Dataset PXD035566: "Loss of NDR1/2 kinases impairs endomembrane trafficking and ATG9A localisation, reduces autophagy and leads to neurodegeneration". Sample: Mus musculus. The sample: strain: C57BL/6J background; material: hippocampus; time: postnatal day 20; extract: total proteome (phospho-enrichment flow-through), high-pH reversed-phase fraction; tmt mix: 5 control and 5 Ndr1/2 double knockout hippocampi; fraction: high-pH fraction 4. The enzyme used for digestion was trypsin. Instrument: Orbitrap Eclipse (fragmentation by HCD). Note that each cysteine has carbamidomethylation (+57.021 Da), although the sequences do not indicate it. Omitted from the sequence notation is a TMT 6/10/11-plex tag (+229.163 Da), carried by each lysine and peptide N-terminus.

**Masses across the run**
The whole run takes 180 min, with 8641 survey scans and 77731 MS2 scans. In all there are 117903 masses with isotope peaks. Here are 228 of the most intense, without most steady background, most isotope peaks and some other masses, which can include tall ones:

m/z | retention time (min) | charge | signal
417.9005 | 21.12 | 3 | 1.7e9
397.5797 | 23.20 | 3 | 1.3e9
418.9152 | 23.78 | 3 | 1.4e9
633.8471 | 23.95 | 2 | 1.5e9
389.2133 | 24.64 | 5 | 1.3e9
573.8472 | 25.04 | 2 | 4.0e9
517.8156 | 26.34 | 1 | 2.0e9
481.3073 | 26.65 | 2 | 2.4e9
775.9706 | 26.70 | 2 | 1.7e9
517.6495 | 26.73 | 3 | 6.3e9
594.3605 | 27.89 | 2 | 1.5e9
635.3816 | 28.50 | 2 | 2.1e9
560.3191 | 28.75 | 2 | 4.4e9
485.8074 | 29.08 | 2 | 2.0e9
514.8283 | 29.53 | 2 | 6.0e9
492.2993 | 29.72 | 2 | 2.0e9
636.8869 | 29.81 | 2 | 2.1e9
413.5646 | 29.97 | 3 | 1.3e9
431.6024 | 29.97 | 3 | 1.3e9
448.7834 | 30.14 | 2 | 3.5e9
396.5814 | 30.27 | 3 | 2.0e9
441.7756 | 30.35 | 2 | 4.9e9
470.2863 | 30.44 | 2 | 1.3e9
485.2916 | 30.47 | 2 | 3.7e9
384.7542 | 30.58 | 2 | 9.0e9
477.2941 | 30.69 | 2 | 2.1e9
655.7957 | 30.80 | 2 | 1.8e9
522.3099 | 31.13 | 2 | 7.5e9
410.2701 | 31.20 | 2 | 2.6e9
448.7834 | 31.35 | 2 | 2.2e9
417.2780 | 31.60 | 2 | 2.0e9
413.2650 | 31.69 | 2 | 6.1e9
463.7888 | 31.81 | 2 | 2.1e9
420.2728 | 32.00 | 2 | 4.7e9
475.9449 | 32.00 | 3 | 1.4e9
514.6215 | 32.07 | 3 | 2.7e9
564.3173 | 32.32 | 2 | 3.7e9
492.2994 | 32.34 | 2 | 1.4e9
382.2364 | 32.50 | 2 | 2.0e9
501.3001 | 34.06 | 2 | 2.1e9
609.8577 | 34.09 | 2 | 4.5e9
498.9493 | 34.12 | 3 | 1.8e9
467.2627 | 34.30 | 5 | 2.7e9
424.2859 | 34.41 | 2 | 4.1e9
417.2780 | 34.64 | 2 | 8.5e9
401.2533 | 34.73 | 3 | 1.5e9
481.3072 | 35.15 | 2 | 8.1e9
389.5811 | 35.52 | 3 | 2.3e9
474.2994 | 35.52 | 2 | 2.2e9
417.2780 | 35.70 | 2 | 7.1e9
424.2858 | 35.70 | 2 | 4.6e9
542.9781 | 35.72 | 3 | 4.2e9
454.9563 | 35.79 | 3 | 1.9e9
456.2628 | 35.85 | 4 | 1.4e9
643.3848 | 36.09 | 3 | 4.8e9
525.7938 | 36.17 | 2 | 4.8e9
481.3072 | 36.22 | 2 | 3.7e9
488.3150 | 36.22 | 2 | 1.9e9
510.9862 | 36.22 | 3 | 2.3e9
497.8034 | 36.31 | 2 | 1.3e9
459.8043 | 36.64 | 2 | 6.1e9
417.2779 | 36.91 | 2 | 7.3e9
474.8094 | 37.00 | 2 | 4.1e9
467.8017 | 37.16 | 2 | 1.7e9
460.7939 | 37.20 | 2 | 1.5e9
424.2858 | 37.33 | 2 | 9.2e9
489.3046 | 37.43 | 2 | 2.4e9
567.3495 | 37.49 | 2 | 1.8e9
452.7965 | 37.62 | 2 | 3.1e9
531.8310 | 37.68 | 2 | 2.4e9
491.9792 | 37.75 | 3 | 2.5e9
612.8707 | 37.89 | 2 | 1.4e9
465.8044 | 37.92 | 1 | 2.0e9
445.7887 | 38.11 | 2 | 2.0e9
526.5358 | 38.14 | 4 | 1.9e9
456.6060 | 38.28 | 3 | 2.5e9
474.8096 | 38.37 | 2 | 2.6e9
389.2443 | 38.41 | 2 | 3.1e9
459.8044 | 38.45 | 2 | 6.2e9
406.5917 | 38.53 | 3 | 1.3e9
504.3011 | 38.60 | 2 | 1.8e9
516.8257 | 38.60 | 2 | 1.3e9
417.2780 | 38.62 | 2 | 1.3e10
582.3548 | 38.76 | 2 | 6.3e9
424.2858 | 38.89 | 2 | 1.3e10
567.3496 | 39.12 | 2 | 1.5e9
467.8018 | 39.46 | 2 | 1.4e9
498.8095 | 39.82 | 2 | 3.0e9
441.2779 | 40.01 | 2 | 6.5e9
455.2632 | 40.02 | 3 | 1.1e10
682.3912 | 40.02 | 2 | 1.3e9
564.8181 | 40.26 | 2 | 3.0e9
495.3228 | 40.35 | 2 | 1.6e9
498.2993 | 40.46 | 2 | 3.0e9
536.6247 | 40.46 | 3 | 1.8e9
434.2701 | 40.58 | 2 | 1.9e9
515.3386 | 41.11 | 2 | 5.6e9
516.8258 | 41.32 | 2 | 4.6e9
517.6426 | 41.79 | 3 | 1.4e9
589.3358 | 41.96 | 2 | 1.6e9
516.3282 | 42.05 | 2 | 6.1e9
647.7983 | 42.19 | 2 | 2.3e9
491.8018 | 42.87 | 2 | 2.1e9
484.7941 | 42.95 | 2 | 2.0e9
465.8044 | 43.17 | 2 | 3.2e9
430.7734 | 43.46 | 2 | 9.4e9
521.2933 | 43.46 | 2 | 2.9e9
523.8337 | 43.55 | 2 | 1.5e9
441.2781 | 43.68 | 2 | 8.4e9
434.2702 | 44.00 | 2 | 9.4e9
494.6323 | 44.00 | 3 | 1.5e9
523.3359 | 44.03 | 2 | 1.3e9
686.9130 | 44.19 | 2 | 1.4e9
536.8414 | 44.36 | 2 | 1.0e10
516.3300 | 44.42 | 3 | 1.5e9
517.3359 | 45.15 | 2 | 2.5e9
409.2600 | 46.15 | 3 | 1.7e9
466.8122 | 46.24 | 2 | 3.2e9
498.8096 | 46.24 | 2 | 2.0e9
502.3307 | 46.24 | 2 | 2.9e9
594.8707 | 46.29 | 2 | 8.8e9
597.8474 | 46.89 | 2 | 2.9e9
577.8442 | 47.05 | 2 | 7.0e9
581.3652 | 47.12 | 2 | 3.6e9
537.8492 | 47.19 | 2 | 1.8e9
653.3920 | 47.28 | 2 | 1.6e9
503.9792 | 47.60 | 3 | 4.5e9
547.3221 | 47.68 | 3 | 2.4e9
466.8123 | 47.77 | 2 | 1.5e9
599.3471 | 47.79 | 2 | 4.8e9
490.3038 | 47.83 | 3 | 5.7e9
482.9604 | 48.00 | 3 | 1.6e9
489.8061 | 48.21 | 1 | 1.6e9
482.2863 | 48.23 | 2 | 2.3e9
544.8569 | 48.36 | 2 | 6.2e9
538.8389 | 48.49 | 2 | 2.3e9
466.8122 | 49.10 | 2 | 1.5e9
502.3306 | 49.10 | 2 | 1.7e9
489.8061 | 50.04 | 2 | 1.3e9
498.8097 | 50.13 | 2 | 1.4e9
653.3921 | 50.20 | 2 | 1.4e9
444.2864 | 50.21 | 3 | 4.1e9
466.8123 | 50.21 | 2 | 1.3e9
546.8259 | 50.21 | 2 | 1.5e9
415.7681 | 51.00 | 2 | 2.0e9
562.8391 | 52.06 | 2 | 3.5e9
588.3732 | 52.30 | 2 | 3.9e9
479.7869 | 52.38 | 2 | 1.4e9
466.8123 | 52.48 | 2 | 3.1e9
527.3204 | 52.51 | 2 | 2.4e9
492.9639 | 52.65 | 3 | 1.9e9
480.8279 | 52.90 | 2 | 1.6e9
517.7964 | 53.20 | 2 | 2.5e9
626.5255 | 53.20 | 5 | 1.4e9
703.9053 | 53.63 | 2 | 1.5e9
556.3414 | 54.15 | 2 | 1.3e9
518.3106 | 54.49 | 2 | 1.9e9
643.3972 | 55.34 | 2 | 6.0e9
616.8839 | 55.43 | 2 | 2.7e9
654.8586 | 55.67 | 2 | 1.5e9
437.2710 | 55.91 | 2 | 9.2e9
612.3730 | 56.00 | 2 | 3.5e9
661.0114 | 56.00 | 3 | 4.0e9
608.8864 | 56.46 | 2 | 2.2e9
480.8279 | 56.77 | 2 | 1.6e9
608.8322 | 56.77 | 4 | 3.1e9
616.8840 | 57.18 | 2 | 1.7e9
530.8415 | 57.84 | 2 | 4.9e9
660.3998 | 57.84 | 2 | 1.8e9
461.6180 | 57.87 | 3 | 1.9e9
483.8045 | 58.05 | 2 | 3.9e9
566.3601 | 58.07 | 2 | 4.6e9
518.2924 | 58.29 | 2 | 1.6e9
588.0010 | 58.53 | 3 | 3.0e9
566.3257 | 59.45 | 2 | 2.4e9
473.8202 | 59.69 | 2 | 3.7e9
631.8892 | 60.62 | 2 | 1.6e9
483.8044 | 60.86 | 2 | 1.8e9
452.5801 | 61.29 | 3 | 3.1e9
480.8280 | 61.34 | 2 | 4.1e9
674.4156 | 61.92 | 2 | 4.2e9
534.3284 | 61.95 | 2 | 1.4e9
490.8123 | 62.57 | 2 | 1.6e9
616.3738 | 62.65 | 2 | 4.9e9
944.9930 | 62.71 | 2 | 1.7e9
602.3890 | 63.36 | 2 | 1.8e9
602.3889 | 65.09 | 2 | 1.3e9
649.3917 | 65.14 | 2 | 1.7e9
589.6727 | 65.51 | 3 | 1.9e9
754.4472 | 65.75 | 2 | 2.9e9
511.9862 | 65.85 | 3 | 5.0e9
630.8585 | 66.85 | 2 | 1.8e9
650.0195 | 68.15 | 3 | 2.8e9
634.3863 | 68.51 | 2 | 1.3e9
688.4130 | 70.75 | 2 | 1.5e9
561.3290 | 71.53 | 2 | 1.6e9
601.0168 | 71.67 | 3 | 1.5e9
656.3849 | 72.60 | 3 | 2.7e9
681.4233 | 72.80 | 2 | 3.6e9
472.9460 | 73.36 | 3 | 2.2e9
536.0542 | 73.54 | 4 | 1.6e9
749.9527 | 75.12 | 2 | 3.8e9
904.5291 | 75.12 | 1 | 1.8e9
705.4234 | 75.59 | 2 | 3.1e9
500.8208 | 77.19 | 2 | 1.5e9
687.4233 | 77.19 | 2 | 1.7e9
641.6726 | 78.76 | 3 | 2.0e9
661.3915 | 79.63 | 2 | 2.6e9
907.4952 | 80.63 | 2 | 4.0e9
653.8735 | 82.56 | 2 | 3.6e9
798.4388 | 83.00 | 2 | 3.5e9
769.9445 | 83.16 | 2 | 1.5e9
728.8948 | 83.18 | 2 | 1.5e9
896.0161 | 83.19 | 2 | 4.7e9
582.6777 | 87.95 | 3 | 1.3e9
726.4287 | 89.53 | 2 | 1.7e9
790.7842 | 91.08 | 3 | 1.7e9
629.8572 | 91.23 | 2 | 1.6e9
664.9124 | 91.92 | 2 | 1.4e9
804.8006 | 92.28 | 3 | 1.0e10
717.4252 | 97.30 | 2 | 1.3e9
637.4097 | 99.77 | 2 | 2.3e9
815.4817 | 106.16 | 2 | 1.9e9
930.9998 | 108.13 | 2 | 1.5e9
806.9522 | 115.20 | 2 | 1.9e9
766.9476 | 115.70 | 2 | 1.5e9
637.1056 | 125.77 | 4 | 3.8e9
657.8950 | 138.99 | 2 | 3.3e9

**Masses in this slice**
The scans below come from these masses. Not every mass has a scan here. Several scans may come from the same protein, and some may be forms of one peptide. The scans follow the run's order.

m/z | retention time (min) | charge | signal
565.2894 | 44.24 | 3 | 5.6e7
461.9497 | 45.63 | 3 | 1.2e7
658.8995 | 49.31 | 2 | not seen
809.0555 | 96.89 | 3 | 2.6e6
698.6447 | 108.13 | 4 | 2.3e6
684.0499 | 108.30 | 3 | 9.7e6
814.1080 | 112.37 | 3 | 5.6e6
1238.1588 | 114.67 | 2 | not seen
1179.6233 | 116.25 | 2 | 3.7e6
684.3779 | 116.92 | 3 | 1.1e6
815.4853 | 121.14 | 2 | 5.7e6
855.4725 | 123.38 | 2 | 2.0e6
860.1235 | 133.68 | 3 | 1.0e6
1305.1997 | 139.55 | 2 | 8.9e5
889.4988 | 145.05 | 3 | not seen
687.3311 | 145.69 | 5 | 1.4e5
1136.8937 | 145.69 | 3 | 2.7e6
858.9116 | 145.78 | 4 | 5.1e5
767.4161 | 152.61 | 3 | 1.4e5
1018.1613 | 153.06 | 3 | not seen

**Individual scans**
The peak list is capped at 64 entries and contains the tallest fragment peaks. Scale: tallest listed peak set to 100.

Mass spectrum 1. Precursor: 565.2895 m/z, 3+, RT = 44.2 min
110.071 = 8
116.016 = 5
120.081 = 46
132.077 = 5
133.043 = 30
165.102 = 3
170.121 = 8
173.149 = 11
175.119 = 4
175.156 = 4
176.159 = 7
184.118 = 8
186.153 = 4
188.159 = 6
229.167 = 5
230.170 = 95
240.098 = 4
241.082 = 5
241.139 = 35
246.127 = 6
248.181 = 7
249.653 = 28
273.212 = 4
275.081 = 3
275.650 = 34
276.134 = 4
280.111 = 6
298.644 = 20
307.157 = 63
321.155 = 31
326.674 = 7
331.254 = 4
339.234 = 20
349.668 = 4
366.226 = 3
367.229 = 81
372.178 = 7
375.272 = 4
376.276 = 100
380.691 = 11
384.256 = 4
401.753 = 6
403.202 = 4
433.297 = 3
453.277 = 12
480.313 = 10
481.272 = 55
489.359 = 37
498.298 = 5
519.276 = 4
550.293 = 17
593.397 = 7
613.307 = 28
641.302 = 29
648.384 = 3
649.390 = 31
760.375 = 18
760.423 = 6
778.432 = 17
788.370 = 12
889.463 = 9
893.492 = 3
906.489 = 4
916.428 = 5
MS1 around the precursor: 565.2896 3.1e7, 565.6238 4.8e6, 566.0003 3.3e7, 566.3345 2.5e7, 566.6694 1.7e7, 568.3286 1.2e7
Matched peaks:
376.276 → y1
489.359 → y2
649.390 → y3
778.432 → y4
906.489 → y5
367.229 → b1
184.118 → b1^2
481.272 → b2
241.139 → b2^2
641.302 → b3
321.155 → b3^2
788.370 → b4
916.428 → b5
760.423 → y4-18
889.463 → y5-17
339.234 → a1
453.277 → a2
613.307 → a3
760.375 → a4
275.081 → NC internal
276.134 → FQ internal
110.071 → H immonium
120.081 → F immonium
133.043 → C(cam) immonium
230.170 → whole tag
Interpretation: HNCFQECLK
Certainty: 99%
Competing matches: n/a

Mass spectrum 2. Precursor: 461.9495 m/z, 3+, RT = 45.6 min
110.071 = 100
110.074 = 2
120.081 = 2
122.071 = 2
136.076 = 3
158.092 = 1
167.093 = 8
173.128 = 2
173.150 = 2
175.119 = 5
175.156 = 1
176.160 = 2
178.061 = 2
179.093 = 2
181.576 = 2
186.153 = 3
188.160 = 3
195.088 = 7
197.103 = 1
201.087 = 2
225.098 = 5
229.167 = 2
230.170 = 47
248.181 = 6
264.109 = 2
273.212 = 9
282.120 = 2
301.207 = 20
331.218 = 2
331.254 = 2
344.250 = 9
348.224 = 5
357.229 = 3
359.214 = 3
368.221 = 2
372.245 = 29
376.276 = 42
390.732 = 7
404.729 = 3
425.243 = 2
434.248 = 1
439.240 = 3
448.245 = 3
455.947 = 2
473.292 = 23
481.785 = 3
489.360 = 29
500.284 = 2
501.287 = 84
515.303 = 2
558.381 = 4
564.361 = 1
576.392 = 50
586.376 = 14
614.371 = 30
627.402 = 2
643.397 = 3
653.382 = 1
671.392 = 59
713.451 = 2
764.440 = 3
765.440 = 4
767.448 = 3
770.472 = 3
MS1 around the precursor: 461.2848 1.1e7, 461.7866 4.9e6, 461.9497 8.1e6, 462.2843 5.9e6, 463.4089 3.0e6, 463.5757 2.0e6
Matched peaks:
376.276 → y1
489.360 → y2
576.392 → y3
713.451 → y4
357.229 → y4^2
770.472 → y5
301.207 → b1
372.245 → b2
501.287 → b3
614.371 → b4
671.392 → b5
404.729 → b6^2
448.245 → b7^2
558.381 → y3-18
348.224 → y4-18^2
653.382 → b5-18
439.240 → b7-18^2
273.212 → a1
344.250 → a2
473.292 → a3
586.376 → a4
643.397 → a5
455.947 → precursor-18^3
167.093 → GH-28 internal
195.088 → GH internal
197.103 → HS-28 internal
201.087 → AE internal
225.098 → HS internal
264.109 → GHS-18 internal
282.120 → GHS internal
110.071 → H immonium
230.170 → whole tag
Interpretation: AAELGHSLK
Certainty: 99%
Competing matches: n/a

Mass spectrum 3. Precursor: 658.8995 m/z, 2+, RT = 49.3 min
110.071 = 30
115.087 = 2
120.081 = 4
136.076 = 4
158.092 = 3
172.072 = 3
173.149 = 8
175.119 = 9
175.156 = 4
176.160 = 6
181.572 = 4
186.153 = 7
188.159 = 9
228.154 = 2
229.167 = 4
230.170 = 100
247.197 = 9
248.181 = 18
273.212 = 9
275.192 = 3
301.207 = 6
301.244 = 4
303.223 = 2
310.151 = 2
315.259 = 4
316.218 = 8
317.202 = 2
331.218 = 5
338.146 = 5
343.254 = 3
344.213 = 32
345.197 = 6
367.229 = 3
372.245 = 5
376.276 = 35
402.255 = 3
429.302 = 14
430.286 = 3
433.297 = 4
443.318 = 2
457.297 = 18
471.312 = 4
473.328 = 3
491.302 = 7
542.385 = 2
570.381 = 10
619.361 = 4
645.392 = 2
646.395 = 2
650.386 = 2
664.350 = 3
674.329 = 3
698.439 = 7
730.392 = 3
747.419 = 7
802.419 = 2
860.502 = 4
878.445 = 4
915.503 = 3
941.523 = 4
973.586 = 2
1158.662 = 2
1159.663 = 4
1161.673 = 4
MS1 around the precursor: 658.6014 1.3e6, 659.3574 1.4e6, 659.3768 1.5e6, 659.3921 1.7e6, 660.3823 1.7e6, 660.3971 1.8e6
Matched peaks:
376.276 → y1
491.302 → y2
619.361 → y3
747.419 → y4
860.502 → y5
973.586 → y6
344.213 → b1
457.297 → b2
570.381 → b3
698.439 → b4
941.523 → b6
730.392 → y4-17
316.218 → a1
429.302 → a2
542.385 → a3
650.386 → precursor-17^2
230.170 → whole tag
Interpretation: NIIQQDK
Certainty: 99%
Competing matches: n/a

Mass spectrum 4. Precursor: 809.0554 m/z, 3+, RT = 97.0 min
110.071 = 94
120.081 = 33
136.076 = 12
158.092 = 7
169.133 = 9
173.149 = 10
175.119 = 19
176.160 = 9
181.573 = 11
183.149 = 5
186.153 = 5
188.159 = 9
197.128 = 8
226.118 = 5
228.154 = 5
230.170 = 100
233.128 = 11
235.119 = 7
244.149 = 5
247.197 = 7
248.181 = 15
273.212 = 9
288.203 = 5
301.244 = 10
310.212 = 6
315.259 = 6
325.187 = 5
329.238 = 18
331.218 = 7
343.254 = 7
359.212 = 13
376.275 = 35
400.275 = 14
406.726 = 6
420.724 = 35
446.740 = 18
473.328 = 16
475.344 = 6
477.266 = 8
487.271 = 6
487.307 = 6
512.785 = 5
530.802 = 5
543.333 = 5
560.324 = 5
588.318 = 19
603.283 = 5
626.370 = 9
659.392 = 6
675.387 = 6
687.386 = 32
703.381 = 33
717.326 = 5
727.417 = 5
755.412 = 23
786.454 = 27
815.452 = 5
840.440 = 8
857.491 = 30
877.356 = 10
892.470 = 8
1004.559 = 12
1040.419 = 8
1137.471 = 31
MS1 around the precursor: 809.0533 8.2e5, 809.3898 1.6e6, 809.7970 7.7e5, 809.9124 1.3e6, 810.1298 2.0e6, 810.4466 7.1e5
Matched peaks:
175.119 → y1
603.283 → y7
717.326 → y8
877.356 → y9
1040.419 → y10
1137.471 → y11
359.212 → b1
487.271 → b2
588.318 → b3
687.386 → b4
786.454 → b5
857.491 → b6
1004.559 → b7
158.092 → y1-17
331.218 → a1
560.324 → a3
659.392 → a4
235.119 → HP internal
110.071 → H immonium
120.081 → F immonium
136.076 → Y immonium
230.170 → whole tag
Interpretation: EQTVVAFFHPYCNAGGGGER
Certainty: 99%
Competing matches: n/a

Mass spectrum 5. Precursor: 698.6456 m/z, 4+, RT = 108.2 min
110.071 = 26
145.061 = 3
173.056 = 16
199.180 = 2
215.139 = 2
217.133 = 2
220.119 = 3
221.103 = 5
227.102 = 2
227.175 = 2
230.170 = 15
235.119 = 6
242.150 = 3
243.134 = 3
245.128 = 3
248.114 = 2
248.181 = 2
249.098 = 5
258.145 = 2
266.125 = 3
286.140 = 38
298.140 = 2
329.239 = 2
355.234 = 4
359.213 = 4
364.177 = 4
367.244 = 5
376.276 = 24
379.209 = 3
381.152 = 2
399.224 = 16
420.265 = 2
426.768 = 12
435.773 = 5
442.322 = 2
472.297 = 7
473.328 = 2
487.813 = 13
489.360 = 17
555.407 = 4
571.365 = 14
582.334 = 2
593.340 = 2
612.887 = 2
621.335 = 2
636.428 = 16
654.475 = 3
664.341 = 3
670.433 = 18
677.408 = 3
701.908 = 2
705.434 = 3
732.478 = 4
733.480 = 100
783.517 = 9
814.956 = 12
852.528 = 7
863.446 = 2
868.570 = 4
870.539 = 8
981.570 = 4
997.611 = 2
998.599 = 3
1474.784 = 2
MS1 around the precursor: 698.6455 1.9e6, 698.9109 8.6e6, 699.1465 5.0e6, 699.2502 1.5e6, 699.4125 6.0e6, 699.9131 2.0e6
Matched peaks:
376.276 → y1
705.434 → y4
487.813 → y6^2
701.908 → y10^2
814.956 → y12^2
359.213 → b1
472.297 → b2
571.365 → b3
670.433 → b4
783.517 → b5
582.334 → b8^2
298.140 → PEA internal
379.209 → IHQ internal
381.152 → HQD internal
110.071 → H immonium
230.170 → whole tag
Interpretation: EIVVIHQDPEALEDIRSLEK
Certainty: 95%
Competing matches: n/a

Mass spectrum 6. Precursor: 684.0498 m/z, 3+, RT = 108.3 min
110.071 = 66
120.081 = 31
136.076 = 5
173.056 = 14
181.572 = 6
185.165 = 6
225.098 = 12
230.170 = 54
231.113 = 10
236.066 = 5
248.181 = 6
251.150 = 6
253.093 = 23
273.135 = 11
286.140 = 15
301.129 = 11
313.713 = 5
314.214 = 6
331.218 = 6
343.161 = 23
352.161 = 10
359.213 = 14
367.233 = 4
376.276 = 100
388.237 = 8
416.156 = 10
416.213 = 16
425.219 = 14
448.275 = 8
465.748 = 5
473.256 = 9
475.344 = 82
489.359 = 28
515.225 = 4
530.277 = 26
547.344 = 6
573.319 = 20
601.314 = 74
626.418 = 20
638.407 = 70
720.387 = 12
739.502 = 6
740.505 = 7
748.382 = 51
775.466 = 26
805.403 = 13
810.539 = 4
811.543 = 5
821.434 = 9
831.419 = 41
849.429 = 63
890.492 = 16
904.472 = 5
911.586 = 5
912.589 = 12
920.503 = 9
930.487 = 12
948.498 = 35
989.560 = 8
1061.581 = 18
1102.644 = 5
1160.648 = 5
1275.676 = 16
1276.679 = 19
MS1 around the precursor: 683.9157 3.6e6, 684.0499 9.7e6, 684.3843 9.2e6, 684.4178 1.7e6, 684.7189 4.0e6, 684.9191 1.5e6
Matched peaks:
376.276 → y1
475.344 → y2
638.407 → y3
775.466 → y4
388.237 → y4^2
890.492 → y5
989.560 → y6
1102.644 → y7
359.213 → b1
473.256 → b2
530.277 → b3
601.314 → b4
748.382 → b5
849.429 → b6
948.498 → b7
1061.581 → b8
1160.648 → b9
1275.676 → b10
831.419 → b6-18
930.487 → b7-18
331.218 → a1
573.319 → a4
720.387 → a5
821.434 → a6
920.503 → a7
225.098 → DH-28 internal
253.093 → DH internal
273.135 → HY-28 internal
301.129 → HY internal
352.161 → VDH internal
416.156 → DHY internal
515.225 → VDHY internal
110.071 → H immonium
120.081 → F immonium
136.076 → Y immonium
230.170 → whole tag
1276.679 → b10 isotope
Interpretation: ENGAFTVLVDHYVK
Certainty: 99%
Competing matches: n/a

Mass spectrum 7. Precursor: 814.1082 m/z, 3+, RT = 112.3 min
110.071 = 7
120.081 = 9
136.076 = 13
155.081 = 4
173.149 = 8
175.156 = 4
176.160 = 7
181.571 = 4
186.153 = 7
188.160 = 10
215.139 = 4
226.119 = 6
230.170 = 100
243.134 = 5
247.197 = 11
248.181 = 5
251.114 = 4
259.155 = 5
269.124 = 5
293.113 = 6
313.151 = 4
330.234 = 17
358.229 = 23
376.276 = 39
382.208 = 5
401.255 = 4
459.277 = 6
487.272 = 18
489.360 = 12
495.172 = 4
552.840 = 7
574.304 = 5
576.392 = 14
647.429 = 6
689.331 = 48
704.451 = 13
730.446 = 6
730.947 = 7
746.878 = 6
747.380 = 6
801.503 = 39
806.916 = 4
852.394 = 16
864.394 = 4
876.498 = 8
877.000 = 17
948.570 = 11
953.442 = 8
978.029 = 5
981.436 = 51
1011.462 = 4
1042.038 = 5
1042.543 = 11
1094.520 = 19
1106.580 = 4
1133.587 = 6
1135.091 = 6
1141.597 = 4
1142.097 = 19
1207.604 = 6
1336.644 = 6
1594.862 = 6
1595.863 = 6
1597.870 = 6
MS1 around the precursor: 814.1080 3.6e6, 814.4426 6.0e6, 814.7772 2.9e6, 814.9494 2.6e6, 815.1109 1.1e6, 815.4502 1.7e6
Matched peaks:
376.276 → y1
489.360 → y2
576.392 → y3
647.429 → y4
704.451 → y5
801.503 → y6
401.255 → y6^2
948.570 → y7
552.840 → y8^2
730.446 → y11^2
876.498 → y13^2
358.229 → b1
487.272 → b2
574.304 → b3
689.331 → b4
852.394 → b5
981.436 → b6
1094.520 → b7
1207.604 → b8
1336.644 → b9
746.878 → b10^2
330.234 → a1
459.277 → a2
953.442 → a6
155.081 → PG internal
215.139 → EI-28 internal
226.119 → PGA internal
243.134 → EI internal
293.113 → YE internal
313.151 → PGAS internal
495.172 → ESDY internal
120.081 → F immonium
136.076 → Y immonium
230.170 → whole tag
730.947 → y11^2 isotope
747.380 → b10^2 isotope
877.000 → y13^2 isotope
Interpretation: QESDYEILERFPGASLK
Certainty: 99%
Competing matches: n/a

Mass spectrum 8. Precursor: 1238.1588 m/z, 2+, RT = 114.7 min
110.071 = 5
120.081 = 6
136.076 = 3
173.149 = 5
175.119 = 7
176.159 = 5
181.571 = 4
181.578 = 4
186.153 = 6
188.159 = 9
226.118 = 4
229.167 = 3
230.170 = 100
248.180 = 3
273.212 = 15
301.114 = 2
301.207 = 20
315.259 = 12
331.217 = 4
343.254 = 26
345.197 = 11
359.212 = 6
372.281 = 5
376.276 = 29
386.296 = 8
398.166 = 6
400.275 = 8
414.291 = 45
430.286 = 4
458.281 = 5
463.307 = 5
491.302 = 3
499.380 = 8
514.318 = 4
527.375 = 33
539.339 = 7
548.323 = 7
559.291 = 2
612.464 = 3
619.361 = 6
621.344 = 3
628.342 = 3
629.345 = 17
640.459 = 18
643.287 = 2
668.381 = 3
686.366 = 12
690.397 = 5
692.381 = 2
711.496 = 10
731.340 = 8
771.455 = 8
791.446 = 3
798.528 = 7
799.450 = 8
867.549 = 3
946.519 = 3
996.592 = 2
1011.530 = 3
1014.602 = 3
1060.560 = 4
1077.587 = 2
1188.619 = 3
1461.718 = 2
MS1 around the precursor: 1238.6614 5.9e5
Matched peaks:
376.276 → y1
491.302 → y2
548.323 → y3
619.361 → y4
690.397 → y5
791.446 → y6
1461.718 → y12
343.254 → b1
414.291 → b2
527.375 → b3
640.459 → b4
711.496 → b5
798.528 → b6
1014.602 → b8
867.549 → b7-18
996.592 → b8-18
315.259 → a1
386.296 → a2
499.380 → a3
612.464 → a4
301.114 → QGD internal
398.166 → PQGD internal
230.170 → whole tag
Interpretation: LALLASSEPQGDCLTAAGDK
Certainty: 99%
Competing matches: n/a

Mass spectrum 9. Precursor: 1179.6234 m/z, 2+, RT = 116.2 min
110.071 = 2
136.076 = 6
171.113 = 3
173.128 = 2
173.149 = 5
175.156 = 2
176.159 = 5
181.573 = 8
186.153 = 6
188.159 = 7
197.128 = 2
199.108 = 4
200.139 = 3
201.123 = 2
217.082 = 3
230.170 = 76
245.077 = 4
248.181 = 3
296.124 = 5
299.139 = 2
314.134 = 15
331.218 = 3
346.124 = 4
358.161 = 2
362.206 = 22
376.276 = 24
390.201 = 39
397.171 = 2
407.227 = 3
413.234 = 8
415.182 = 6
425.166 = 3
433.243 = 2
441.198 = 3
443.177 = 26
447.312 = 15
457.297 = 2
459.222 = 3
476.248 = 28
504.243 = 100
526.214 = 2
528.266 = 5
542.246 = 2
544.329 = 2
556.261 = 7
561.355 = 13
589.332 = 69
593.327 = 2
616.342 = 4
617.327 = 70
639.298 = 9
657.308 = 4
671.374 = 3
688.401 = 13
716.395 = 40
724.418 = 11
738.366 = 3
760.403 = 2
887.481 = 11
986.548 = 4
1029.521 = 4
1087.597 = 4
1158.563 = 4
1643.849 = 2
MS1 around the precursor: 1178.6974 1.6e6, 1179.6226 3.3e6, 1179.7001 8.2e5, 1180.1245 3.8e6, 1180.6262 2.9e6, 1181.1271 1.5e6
Matched peaks:
376.276 → y1
447.312 → y2
561.355 → y3
724.418 → y4
887.481 → y5
986.548 → y6
1087.597 → y7
390.201 → b1
504.243 → b2
617.327 → b3
716.395 → b4
1029.521 → b7
1158.563 → b8
544.329 → y3-17
362.206 → a1
476.248 → a2
589.332 → a3
688.401 → a4
171.113 → PT-28 internal
173.128 → TV-28 internal
197.128 → VP internal
199.108 → PT internal
201.123 → TV internal
217.082 → TD internal
245.077 → DE internal
296.124 → PTD-18 internal
314.134 → PTD internal
346.124 → TDE internal
358.161 → DEI internal
443.177 → PTDE internal
556.261 → PTDEI internal
657.308 → PTDEIT internal
136.076 → Y immonium
230.170 → whole tag
Interpretation: CNLVPTDEITVYYNAK
Certainty: 99%
Competing matches: n/a

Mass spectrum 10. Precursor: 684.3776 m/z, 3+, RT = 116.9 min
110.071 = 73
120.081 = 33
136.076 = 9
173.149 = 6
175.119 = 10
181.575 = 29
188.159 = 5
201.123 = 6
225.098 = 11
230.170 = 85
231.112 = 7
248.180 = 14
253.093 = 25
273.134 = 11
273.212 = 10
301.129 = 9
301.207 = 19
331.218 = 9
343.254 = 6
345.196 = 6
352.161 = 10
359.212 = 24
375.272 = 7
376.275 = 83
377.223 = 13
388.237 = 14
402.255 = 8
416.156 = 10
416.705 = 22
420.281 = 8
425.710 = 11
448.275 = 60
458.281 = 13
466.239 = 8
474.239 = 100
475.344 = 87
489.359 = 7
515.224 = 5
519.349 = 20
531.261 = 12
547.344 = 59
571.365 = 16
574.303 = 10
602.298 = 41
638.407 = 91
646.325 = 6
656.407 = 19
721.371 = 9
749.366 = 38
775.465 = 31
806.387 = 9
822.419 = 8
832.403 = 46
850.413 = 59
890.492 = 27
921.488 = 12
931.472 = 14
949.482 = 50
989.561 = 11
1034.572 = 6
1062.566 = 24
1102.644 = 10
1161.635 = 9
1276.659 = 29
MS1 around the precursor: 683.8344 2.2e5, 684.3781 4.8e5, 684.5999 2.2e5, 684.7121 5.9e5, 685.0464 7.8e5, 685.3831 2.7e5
Relative to scan 6, this peptide measures about 0.98 Da heavier. The peaks in common include scan 6's y1, y2, y3, y4, y4^2, y5, y6 and y7. Shifted by that mass: that scan's b2 to 474.239, b3 to 531.261, b4 to 602.298, b5 to 749.366, b6 to 850.413.
Matched peaks:
376.275 → y1
475.344 → y2
638.407 → y3
775.465 → y4
388.237 → y4^2
890.492 → y5
989.561 → y6
1102.644 → y7
359.212 → b1
474.239 → b2
531.261 → b3
602.298 → b4
749.366 → b5
850.413 → b6
949.482 → b7
1062.566 → b8
1161.635 → b9
1276.659 → b10
832.403 → b6-18
931.472 → b7-18
331.218 → a1
574.303 → a4
721.371 → a5
822.419 → a6
921.488 → a7
1034.572 → a8
201.123 → TV internal
225.098 → DH-28 internal
253.093 → DH internal
273.134 → HY-28 internal
301.129 → HY internal
352.161 → VDH internal
416.156 → DHY internal
515.224 → VDHY internal
110.071 → H immonium
120.081 → F immonium
136.076 → Y immonium
230.170 → whole tag
Interpretation: EN[Deamidated]GAFTVLVDHYVK
Certainty: 99%
Competing matches: n/a

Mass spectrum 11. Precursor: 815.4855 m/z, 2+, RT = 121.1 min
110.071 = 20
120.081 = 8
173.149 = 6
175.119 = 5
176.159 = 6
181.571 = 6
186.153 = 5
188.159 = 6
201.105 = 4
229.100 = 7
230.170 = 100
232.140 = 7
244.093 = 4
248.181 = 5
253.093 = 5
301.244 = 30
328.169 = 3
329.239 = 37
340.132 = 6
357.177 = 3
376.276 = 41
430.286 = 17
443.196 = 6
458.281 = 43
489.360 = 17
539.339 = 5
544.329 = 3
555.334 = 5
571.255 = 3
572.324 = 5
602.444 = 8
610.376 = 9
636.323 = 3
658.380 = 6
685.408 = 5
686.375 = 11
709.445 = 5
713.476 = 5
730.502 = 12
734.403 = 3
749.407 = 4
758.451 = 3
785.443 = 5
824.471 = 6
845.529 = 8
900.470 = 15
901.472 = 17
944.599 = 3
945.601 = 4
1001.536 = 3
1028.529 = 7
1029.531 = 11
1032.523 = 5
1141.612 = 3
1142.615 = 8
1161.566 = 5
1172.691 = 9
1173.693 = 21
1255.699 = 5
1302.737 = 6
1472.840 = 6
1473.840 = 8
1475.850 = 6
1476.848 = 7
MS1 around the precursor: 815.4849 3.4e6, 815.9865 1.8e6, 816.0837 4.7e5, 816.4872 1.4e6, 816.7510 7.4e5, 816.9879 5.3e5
Matched peaks:
376.276 → y1
489.360 → y2
602.444 → y3
730.502 → y4
845.529 → y5
944.599 → y6
1172.691 → y8
329.239 → b1
458.281 → b2
555.334 → b3
686.375 → b4
785.443 → b5
900.470 → b6
1028.529 → b7
1141.612 → b8
713.476 → y4-17
301.244 → a1
430.286 → a2
658.380 → a4
201.105 → PM-28 internal
229.100 → PM internal
244.093 → DQ internal
328.169 → PMV internal
357.177 → DQL internal
443.196 → PMVD internal
571.255 → PMVDQ internal
230.170 → whole tag
901.472 → b6 isotope
Interpretation: VEPMVDQLLK
Certainty: 99%
Competing matches: n/a

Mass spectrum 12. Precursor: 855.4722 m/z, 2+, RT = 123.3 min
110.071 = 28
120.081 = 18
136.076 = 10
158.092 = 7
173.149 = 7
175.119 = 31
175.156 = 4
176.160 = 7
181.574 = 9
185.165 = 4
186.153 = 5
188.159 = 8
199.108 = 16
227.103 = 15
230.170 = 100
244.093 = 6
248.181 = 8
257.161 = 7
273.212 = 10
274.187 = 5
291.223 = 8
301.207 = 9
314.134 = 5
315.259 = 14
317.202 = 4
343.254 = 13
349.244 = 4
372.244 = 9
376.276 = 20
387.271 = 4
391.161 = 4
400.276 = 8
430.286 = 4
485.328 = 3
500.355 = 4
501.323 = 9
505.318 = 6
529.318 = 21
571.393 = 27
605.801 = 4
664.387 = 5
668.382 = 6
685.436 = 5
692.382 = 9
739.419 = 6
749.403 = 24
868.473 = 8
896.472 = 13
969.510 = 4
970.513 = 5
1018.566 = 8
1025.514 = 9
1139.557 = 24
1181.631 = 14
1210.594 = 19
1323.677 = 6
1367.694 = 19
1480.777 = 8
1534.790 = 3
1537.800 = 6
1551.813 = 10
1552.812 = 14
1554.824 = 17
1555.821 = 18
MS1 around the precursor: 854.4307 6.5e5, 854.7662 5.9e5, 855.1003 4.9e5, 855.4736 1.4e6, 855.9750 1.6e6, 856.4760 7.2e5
Matched peaks:
175.119 → y1
274.187 → y2
387.271 → y3
500.355 → y4
571.393 → y5
685.436 → y6
1018.566 → y9
1181.631 → y10
1367.694 → y12
343.254 → b1
400.276 → b2
529.318 → b3
692.382 → b4
749.403 → b5
896.472 → b6
1025.514 → b7
1139.557 → b8
1210.594 → b9
1323.677 → b10
158.092 → y1-17
257.161 → y2-17
315.259 → a1
501.323 → a3
664.387 → a4
868.473 → a6
244.093 → Q[Deamidated]N internal
391.161 → FQ[Deamidated]N internal
120.081 → F immonium
136.076 → Y immonium
230.170 → whole tag
Interpretation: LGEYGFQ[Deamidated]NAILVR
Certainty: 95%
Competing matches: n/a

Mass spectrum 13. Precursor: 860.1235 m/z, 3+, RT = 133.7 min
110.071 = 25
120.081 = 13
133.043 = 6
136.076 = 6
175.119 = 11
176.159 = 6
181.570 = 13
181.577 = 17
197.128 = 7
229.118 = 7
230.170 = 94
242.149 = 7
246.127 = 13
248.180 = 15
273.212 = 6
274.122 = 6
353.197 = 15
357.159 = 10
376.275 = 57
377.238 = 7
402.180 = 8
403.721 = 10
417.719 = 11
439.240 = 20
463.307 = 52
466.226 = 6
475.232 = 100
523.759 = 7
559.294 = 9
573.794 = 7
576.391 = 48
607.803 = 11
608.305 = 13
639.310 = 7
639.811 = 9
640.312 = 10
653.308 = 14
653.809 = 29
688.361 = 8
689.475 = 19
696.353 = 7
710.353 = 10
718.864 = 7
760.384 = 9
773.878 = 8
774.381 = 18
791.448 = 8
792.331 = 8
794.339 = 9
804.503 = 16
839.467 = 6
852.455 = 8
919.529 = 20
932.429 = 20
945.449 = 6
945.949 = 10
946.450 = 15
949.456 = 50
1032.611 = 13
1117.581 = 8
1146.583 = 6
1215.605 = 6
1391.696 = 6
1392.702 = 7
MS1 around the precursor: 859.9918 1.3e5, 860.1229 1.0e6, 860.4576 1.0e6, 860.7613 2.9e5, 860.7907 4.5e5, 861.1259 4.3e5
Matched peaks:
376.275 → y1
463.307 → y2
576.391 → y3
689.475 → y4
804.503 → y5
919.529 → y6
1032.611 → y7
377.238 → b1
353.197 → b4^2
417.719 → b5^2
949.456 → b6
475.232 → b6^2
523.759 → b7^2
653.308 → b9^2
773.878 → b11^2
945.449 → b14^2
688.361 → b4-17
932.429 → b6-17
466.226 → b6-18^2
197.128 → PV internal
229.118 → LD internal
242.149 → LQ internal
246.127 → CL-28 internal
274.122 → CL internal
357.159 → PVC internal
402.180 → CLQ internal
120.081 → F immonium
133.043 → C(cam) immonium
230.170 → whole tag
945.949 → b14^2 isotope
946.450 → b14^2 2nd isotope
Interpretation: FGRDEDPVCLQLDDILSK
Certainty: 99%
Competing matches: n/a

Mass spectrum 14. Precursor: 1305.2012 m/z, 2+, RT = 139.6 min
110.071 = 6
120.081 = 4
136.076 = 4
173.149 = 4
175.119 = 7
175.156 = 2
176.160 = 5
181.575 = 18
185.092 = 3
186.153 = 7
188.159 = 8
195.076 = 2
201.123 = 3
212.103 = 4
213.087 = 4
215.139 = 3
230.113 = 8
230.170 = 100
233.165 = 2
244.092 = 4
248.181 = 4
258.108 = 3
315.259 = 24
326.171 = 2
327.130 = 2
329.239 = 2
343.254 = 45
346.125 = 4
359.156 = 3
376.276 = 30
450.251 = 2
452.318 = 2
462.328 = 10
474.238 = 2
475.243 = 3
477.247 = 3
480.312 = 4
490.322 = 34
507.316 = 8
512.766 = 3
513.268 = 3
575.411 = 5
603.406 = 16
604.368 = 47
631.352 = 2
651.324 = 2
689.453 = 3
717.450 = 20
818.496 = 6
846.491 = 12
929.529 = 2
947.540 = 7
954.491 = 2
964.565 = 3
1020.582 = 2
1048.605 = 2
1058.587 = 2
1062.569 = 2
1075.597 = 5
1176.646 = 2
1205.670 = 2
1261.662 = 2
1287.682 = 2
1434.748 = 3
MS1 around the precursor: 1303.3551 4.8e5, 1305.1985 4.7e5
Matched peaks:
376.276 → y1
507.316 → y2
604.368 → y3
1062.569 → y7
343.254 → b1
490.322 → b2
603.406 → b3
717.450 → b4
846.491 → b5
947.540 → b6
1075.597 → b7
1176.646 → b8
929.529 → b6-18
1287.682 → b9-17
315.259 → a1
462.328 → a2
575.411 → a3
689.453 → a4
818.496 → a5
212.103 → TQ-18 internal
215.139 → IT internal
230.113 → TQ internal
244.092 → NE internal
258.108 → QE internal
326.171 → DIP internal
346.125 → TED internal
359.156 → ETQ internal
120.081 → F immonium
230.170 → whole tag
Interpretation: LFLNETQTQEITEDIPMK at M+1
Certainty: 98%
Competing matches: n/a

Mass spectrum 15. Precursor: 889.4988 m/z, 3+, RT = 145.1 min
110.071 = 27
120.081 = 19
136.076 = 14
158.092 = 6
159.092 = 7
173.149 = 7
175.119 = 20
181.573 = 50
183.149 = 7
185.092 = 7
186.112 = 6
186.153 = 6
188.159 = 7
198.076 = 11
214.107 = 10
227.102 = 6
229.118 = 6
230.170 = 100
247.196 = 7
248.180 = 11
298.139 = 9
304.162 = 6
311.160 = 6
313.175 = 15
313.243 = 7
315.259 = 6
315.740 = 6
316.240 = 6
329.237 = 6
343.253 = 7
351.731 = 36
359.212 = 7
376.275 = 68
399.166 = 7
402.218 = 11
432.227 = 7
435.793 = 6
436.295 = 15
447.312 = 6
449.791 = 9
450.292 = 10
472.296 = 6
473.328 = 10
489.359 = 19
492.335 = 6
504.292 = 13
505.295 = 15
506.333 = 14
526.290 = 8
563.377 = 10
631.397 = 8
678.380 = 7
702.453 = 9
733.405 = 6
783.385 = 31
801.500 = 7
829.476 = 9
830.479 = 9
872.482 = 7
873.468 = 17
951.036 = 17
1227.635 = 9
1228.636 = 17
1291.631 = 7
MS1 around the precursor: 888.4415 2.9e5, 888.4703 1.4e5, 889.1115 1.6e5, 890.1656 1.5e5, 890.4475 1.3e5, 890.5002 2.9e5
Matched peaks:
175.119 → y1
304.162 → y2
829.476 → y7
1227.635 → y10
702.453 → b2
351.731 → b2^2
449.791 → b4^2
506.333 → b5^2
158.092 → y1-17
159.092 → W immonium
230.170 → whole tag
450.292 → b4^2 isotope
830.479 → y7 isotope
Interpretation: KDPVLLAEDPWDAVLLEER
Certainty: 80%
Competing matches: none of these, probability 20%

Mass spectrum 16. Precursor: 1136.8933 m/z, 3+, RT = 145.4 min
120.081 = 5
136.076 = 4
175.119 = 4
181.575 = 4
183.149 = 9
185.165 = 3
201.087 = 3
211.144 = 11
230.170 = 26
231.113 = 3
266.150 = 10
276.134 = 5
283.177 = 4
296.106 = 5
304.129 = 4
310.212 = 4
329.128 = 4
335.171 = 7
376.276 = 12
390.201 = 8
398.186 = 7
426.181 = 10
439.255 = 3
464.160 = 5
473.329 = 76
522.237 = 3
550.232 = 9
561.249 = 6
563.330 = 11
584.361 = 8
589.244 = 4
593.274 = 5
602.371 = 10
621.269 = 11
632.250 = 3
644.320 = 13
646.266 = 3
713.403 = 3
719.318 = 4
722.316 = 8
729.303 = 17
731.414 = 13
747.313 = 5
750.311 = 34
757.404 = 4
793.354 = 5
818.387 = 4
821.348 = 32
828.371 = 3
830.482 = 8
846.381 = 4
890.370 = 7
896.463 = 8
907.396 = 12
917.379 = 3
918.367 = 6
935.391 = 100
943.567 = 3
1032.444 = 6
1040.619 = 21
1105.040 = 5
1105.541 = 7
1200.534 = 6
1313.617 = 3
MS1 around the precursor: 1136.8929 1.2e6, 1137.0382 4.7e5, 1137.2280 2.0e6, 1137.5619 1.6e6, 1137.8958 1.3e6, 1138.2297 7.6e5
Matched peaks:
376.276 → y1
473.329 → y2
602.371 → y3
731.414 → y4
830.482 → y5
943.567 → y6
1040.619 → y7
390.201 → b1
550.232 → b2
621.269 → b3
750.311 → b4
821.348 → b5
935.391 → b6
1032.444 → b7
1200.534 → b9
584.361 → y3-18
713.403 → y4-18
917.379 → b6-18
918.367 → b6-17
522.237 → a2
593.274 → a3
722.316 → a4
793.354 → a5
907.396 → a6
183.149 → PL-28 internal
201.087 → AE internal
211.144 → PL internal
266.150 → PPA internal
276.134 → FQ internal
310.212 → PLV internal
329.128 → PAC internal
426.181 → PPAC internal
439.255 → PLVE internal
589.244 → PPACY internal
646.266 → PPACYG internal
120.081 → F immonium
136.076 → Y immonium
230.170 → whole tag
Interpretation: CCAEANPPACYGTVLAEFQPLVEEPK
Certainty: 99%
Competing matches: n/a

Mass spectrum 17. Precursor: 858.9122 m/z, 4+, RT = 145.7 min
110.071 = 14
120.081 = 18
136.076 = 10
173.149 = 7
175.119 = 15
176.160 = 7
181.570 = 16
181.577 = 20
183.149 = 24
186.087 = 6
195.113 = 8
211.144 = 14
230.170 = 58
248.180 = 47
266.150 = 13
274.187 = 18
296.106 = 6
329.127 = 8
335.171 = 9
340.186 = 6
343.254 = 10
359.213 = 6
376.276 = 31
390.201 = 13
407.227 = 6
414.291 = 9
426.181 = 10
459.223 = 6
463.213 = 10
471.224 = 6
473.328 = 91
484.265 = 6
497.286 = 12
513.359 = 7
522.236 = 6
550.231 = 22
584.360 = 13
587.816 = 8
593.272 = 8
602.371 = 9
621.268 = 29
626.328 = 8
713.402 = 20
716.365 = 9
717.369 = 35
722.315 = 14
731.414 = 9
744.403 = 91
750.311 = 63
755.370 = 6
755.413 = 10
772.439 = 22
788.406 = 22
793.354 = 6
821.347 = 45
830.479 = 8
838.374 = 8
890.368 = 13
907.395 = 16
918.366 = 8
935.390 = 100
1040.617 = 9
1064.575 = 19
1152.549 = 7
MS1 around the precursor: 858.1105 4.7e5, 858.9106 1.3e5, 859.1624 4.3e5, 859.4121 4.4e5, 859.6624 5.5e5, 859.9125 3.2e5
Relative to scan 16, this peptide measures about 23.96 Da heavier. Recurring here: scan 16's b2, b3, b4, b5, b6, y1, y2 and y3. Shifted by that mass: scan 16's y4 to 755.370, y7 to 1064.575.
Matched peaks:
376.276 → y1
473.328 → y2
602.371 → y3
755.370 → y4
484.265 → y6^2
1064.575 → y7
390.201 → b1
550.231 → b2
621.268 → b3
750.311 → b4
821.347 → b5
935.390 → b6
584.360 → y3-18
587.816 → y8-18^2
918.366 → b6-17
522.236 → a2
593.272 → a3
722.315 → a4
793.354 → a5
907.395 → a6
183.149 → PL-28 internal
186.087 → AN internal
195.113 → PP internal
211.144 → PL internal
266.150 → PPA internal
329.127 → PAC internal
426.181 → PPAC internal
463.213 → PLVE[Cation:Al] internal
120.081 → F immonium
136.076 → Y immonium
230.170 → whole tag
Interpretation: CCAEANPPACYGTVLAEFQPLVEEPK with an aluminium ion in place of three protons (+23.958 Da); the site is not settled
Certainty: 90%
Competing matches: n/a

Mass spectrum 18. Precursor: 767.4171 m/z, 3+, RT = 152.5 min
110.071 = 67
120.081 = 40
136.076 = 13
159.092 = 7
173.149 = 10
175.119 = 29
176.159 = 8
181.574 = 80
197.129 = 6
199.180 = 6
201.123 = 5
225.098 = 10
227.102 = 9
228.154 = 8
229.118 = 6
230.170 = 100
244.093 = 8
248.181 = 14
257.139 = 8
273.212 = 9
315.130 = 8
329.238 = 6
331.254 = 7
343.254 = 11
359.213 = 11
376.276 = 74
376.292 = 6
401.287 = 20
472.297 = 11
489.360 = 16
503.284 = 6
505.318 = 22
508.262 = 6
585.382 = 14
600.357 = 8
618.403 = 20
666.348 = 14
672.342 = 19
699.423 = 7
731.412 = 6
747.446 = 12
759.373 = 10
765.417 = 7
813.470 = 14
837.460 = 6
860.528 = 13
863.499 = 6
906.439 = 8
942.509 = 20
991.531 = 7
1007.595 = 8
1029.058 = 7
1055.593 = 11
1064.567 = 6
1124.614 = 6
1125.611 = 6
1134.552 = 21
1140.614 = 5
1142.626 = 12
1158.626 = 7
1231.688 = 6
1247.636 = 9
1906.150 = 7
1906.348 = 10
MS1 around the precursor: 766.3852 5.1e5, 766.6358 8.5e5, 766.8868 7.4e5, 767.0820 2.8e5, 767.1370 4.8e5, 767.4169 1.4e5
Matched peaks: nothing assigned
Interpretation: unidentified

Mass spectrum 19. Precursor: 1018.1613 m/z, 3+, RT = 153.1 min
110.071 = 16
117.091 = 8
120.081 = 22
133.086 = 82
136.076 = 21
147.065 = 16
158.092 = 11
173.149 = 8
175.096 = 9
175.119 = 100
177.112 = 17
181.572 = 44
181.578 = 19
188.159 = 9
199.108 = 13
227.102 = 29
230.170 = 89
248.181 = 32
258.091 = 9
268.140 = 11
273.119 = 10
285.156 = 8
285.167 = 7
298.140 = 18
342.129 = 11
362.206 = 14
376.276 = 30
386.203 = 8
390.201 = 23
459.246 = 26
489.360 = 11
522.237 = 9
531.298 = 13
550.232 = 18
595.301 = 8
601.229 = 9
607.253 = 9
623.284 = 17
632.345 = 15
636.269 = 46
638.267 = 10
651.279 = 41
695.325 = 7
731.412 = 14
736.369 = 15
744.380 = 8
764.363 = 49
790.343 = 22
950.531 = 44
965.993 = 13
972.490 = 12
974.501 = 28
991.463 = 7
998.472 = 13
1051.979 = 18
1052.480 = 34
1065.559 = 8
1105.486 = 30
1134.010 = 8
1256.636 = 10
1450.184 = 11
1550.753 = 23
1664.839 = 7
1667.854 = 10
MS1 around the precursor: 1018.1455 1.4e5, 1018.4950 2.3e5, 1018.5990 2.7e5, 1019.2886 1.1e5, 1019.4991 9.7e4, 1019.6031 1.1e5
Matched peaks:
175.119 → y1
950.531 → y8
1065.559 → y9
1550.753 → y13
974.501 → y16^2
390.201 → b1
550.232 → b2
651.279 → b3
764.363 → b4
1105.486 → b7
695.325 → b9^2
1051.979 → b15^2
158.092 → y1-17
273.119 → y2-17
386.203 → y3-17
965.993 → y16-17^2
362.206 → a1
522.237 → a2
623.284 → a3
736.369 → a4
342.129 → PED internal
601.229 → PCVED internal
136.076 → Y immonium
230.170 → whole tag
1052.480 → b15^2 isotope
Interpretation: CCTLPEDQRLPCVEDYLSAILN[Deamidated]R
Certainty: 90%
Competing matches: n/a

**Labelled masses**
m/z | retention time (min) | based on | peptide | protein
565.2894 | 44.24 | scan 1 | HNCFQECLK | Iars1
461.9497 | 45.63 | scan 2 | AAELGHSLK | Alg11
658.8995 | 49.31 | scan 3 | NIIQQDK | Pik3c2a
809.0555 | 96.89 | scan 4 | EQTVVAFFHPYCNAGGGGER | Alg11
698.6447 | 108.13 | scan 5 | EIVVIHQDPEALEDIRSLEK | Iars1
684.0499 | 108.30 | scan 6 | ENGAFTVLVDHYVK | Iars1
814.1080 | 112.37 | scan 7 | QESDYEILERFPGASLK | Iars1
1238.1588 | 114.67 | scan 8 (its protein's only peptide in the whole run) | LALLASSEPQGDCLTAAGDK | Kcnc2 (rests on one peptide)
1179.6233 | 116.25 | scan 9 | CNLVPTDEITVYYNAK | Iars1
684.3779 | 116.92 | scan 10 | EN[Deamidated]GAFTVLVDHYVK | Iars1
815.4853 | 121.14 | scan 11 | VEPMVDQLLK | Iars1
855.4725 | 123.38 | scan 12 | LGEYGFQ[Deamidated]NAILVR | Alb
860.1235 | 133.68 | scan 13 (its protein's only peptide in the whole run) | FGRDEDPVCLQLDDILSK | Txnl4b (rests on one peptide)
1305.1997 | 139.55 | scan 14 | LFLNETQTQEITEDIPMK at M+1 | Iars1
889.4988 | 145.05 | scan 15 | KDPVLLAEDPWDAVLLEER (uncertain) | Pik3c2a, if the peptide is right
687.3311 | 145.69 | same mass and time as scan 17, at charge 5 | CCAEANPPACYGTVLAEFQPLVEEPK with an aluminium ion in place of three protons (+23.958 Da); the site is not settled | Alb
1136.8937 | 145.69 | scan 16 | CCAEANPPACYGTVLAEFQPLVEEPK | Alb
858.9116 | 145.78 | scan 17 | CCAEANPPACYGTVLAEFQPLVEEPK plus an aluminium ion in place of three protons (+23.958 Da), site not determined | Alb
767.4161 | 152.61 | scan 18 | unlabelled | -
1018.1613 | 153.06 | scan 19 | CCTLPEDQRLPCVEDYLSAILN[Deamidated]R | Alb

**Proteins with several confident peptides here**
- Scans 1, 5, 6, 7, 9, 10, 11 and 14: 7 peptides of Isoleucine--tRNA ligase, cytoplasmic (Iars1, Q8BU30). These scans cover residues 25-33, 269-285, 301-314, 419-428, 849-868, 1001-1016 and 1227-1244 of its 1262 residues.
- Scans 2 and 4: 2 peptides of GDP-Man:Man(3)GlcNAc(2)-PP-Dol alpha-1,2-mannosyltransferase (Alg11, Q3TZM9). These scans cover residues 61-80 and 330-338 of its 492 residues.
- Scans 12, 16, 17 and 19: 3 peptides of Albumin (Alb, P07724). These scans cover residues 384-409, 422-434 and 461-483 of its 608 residues.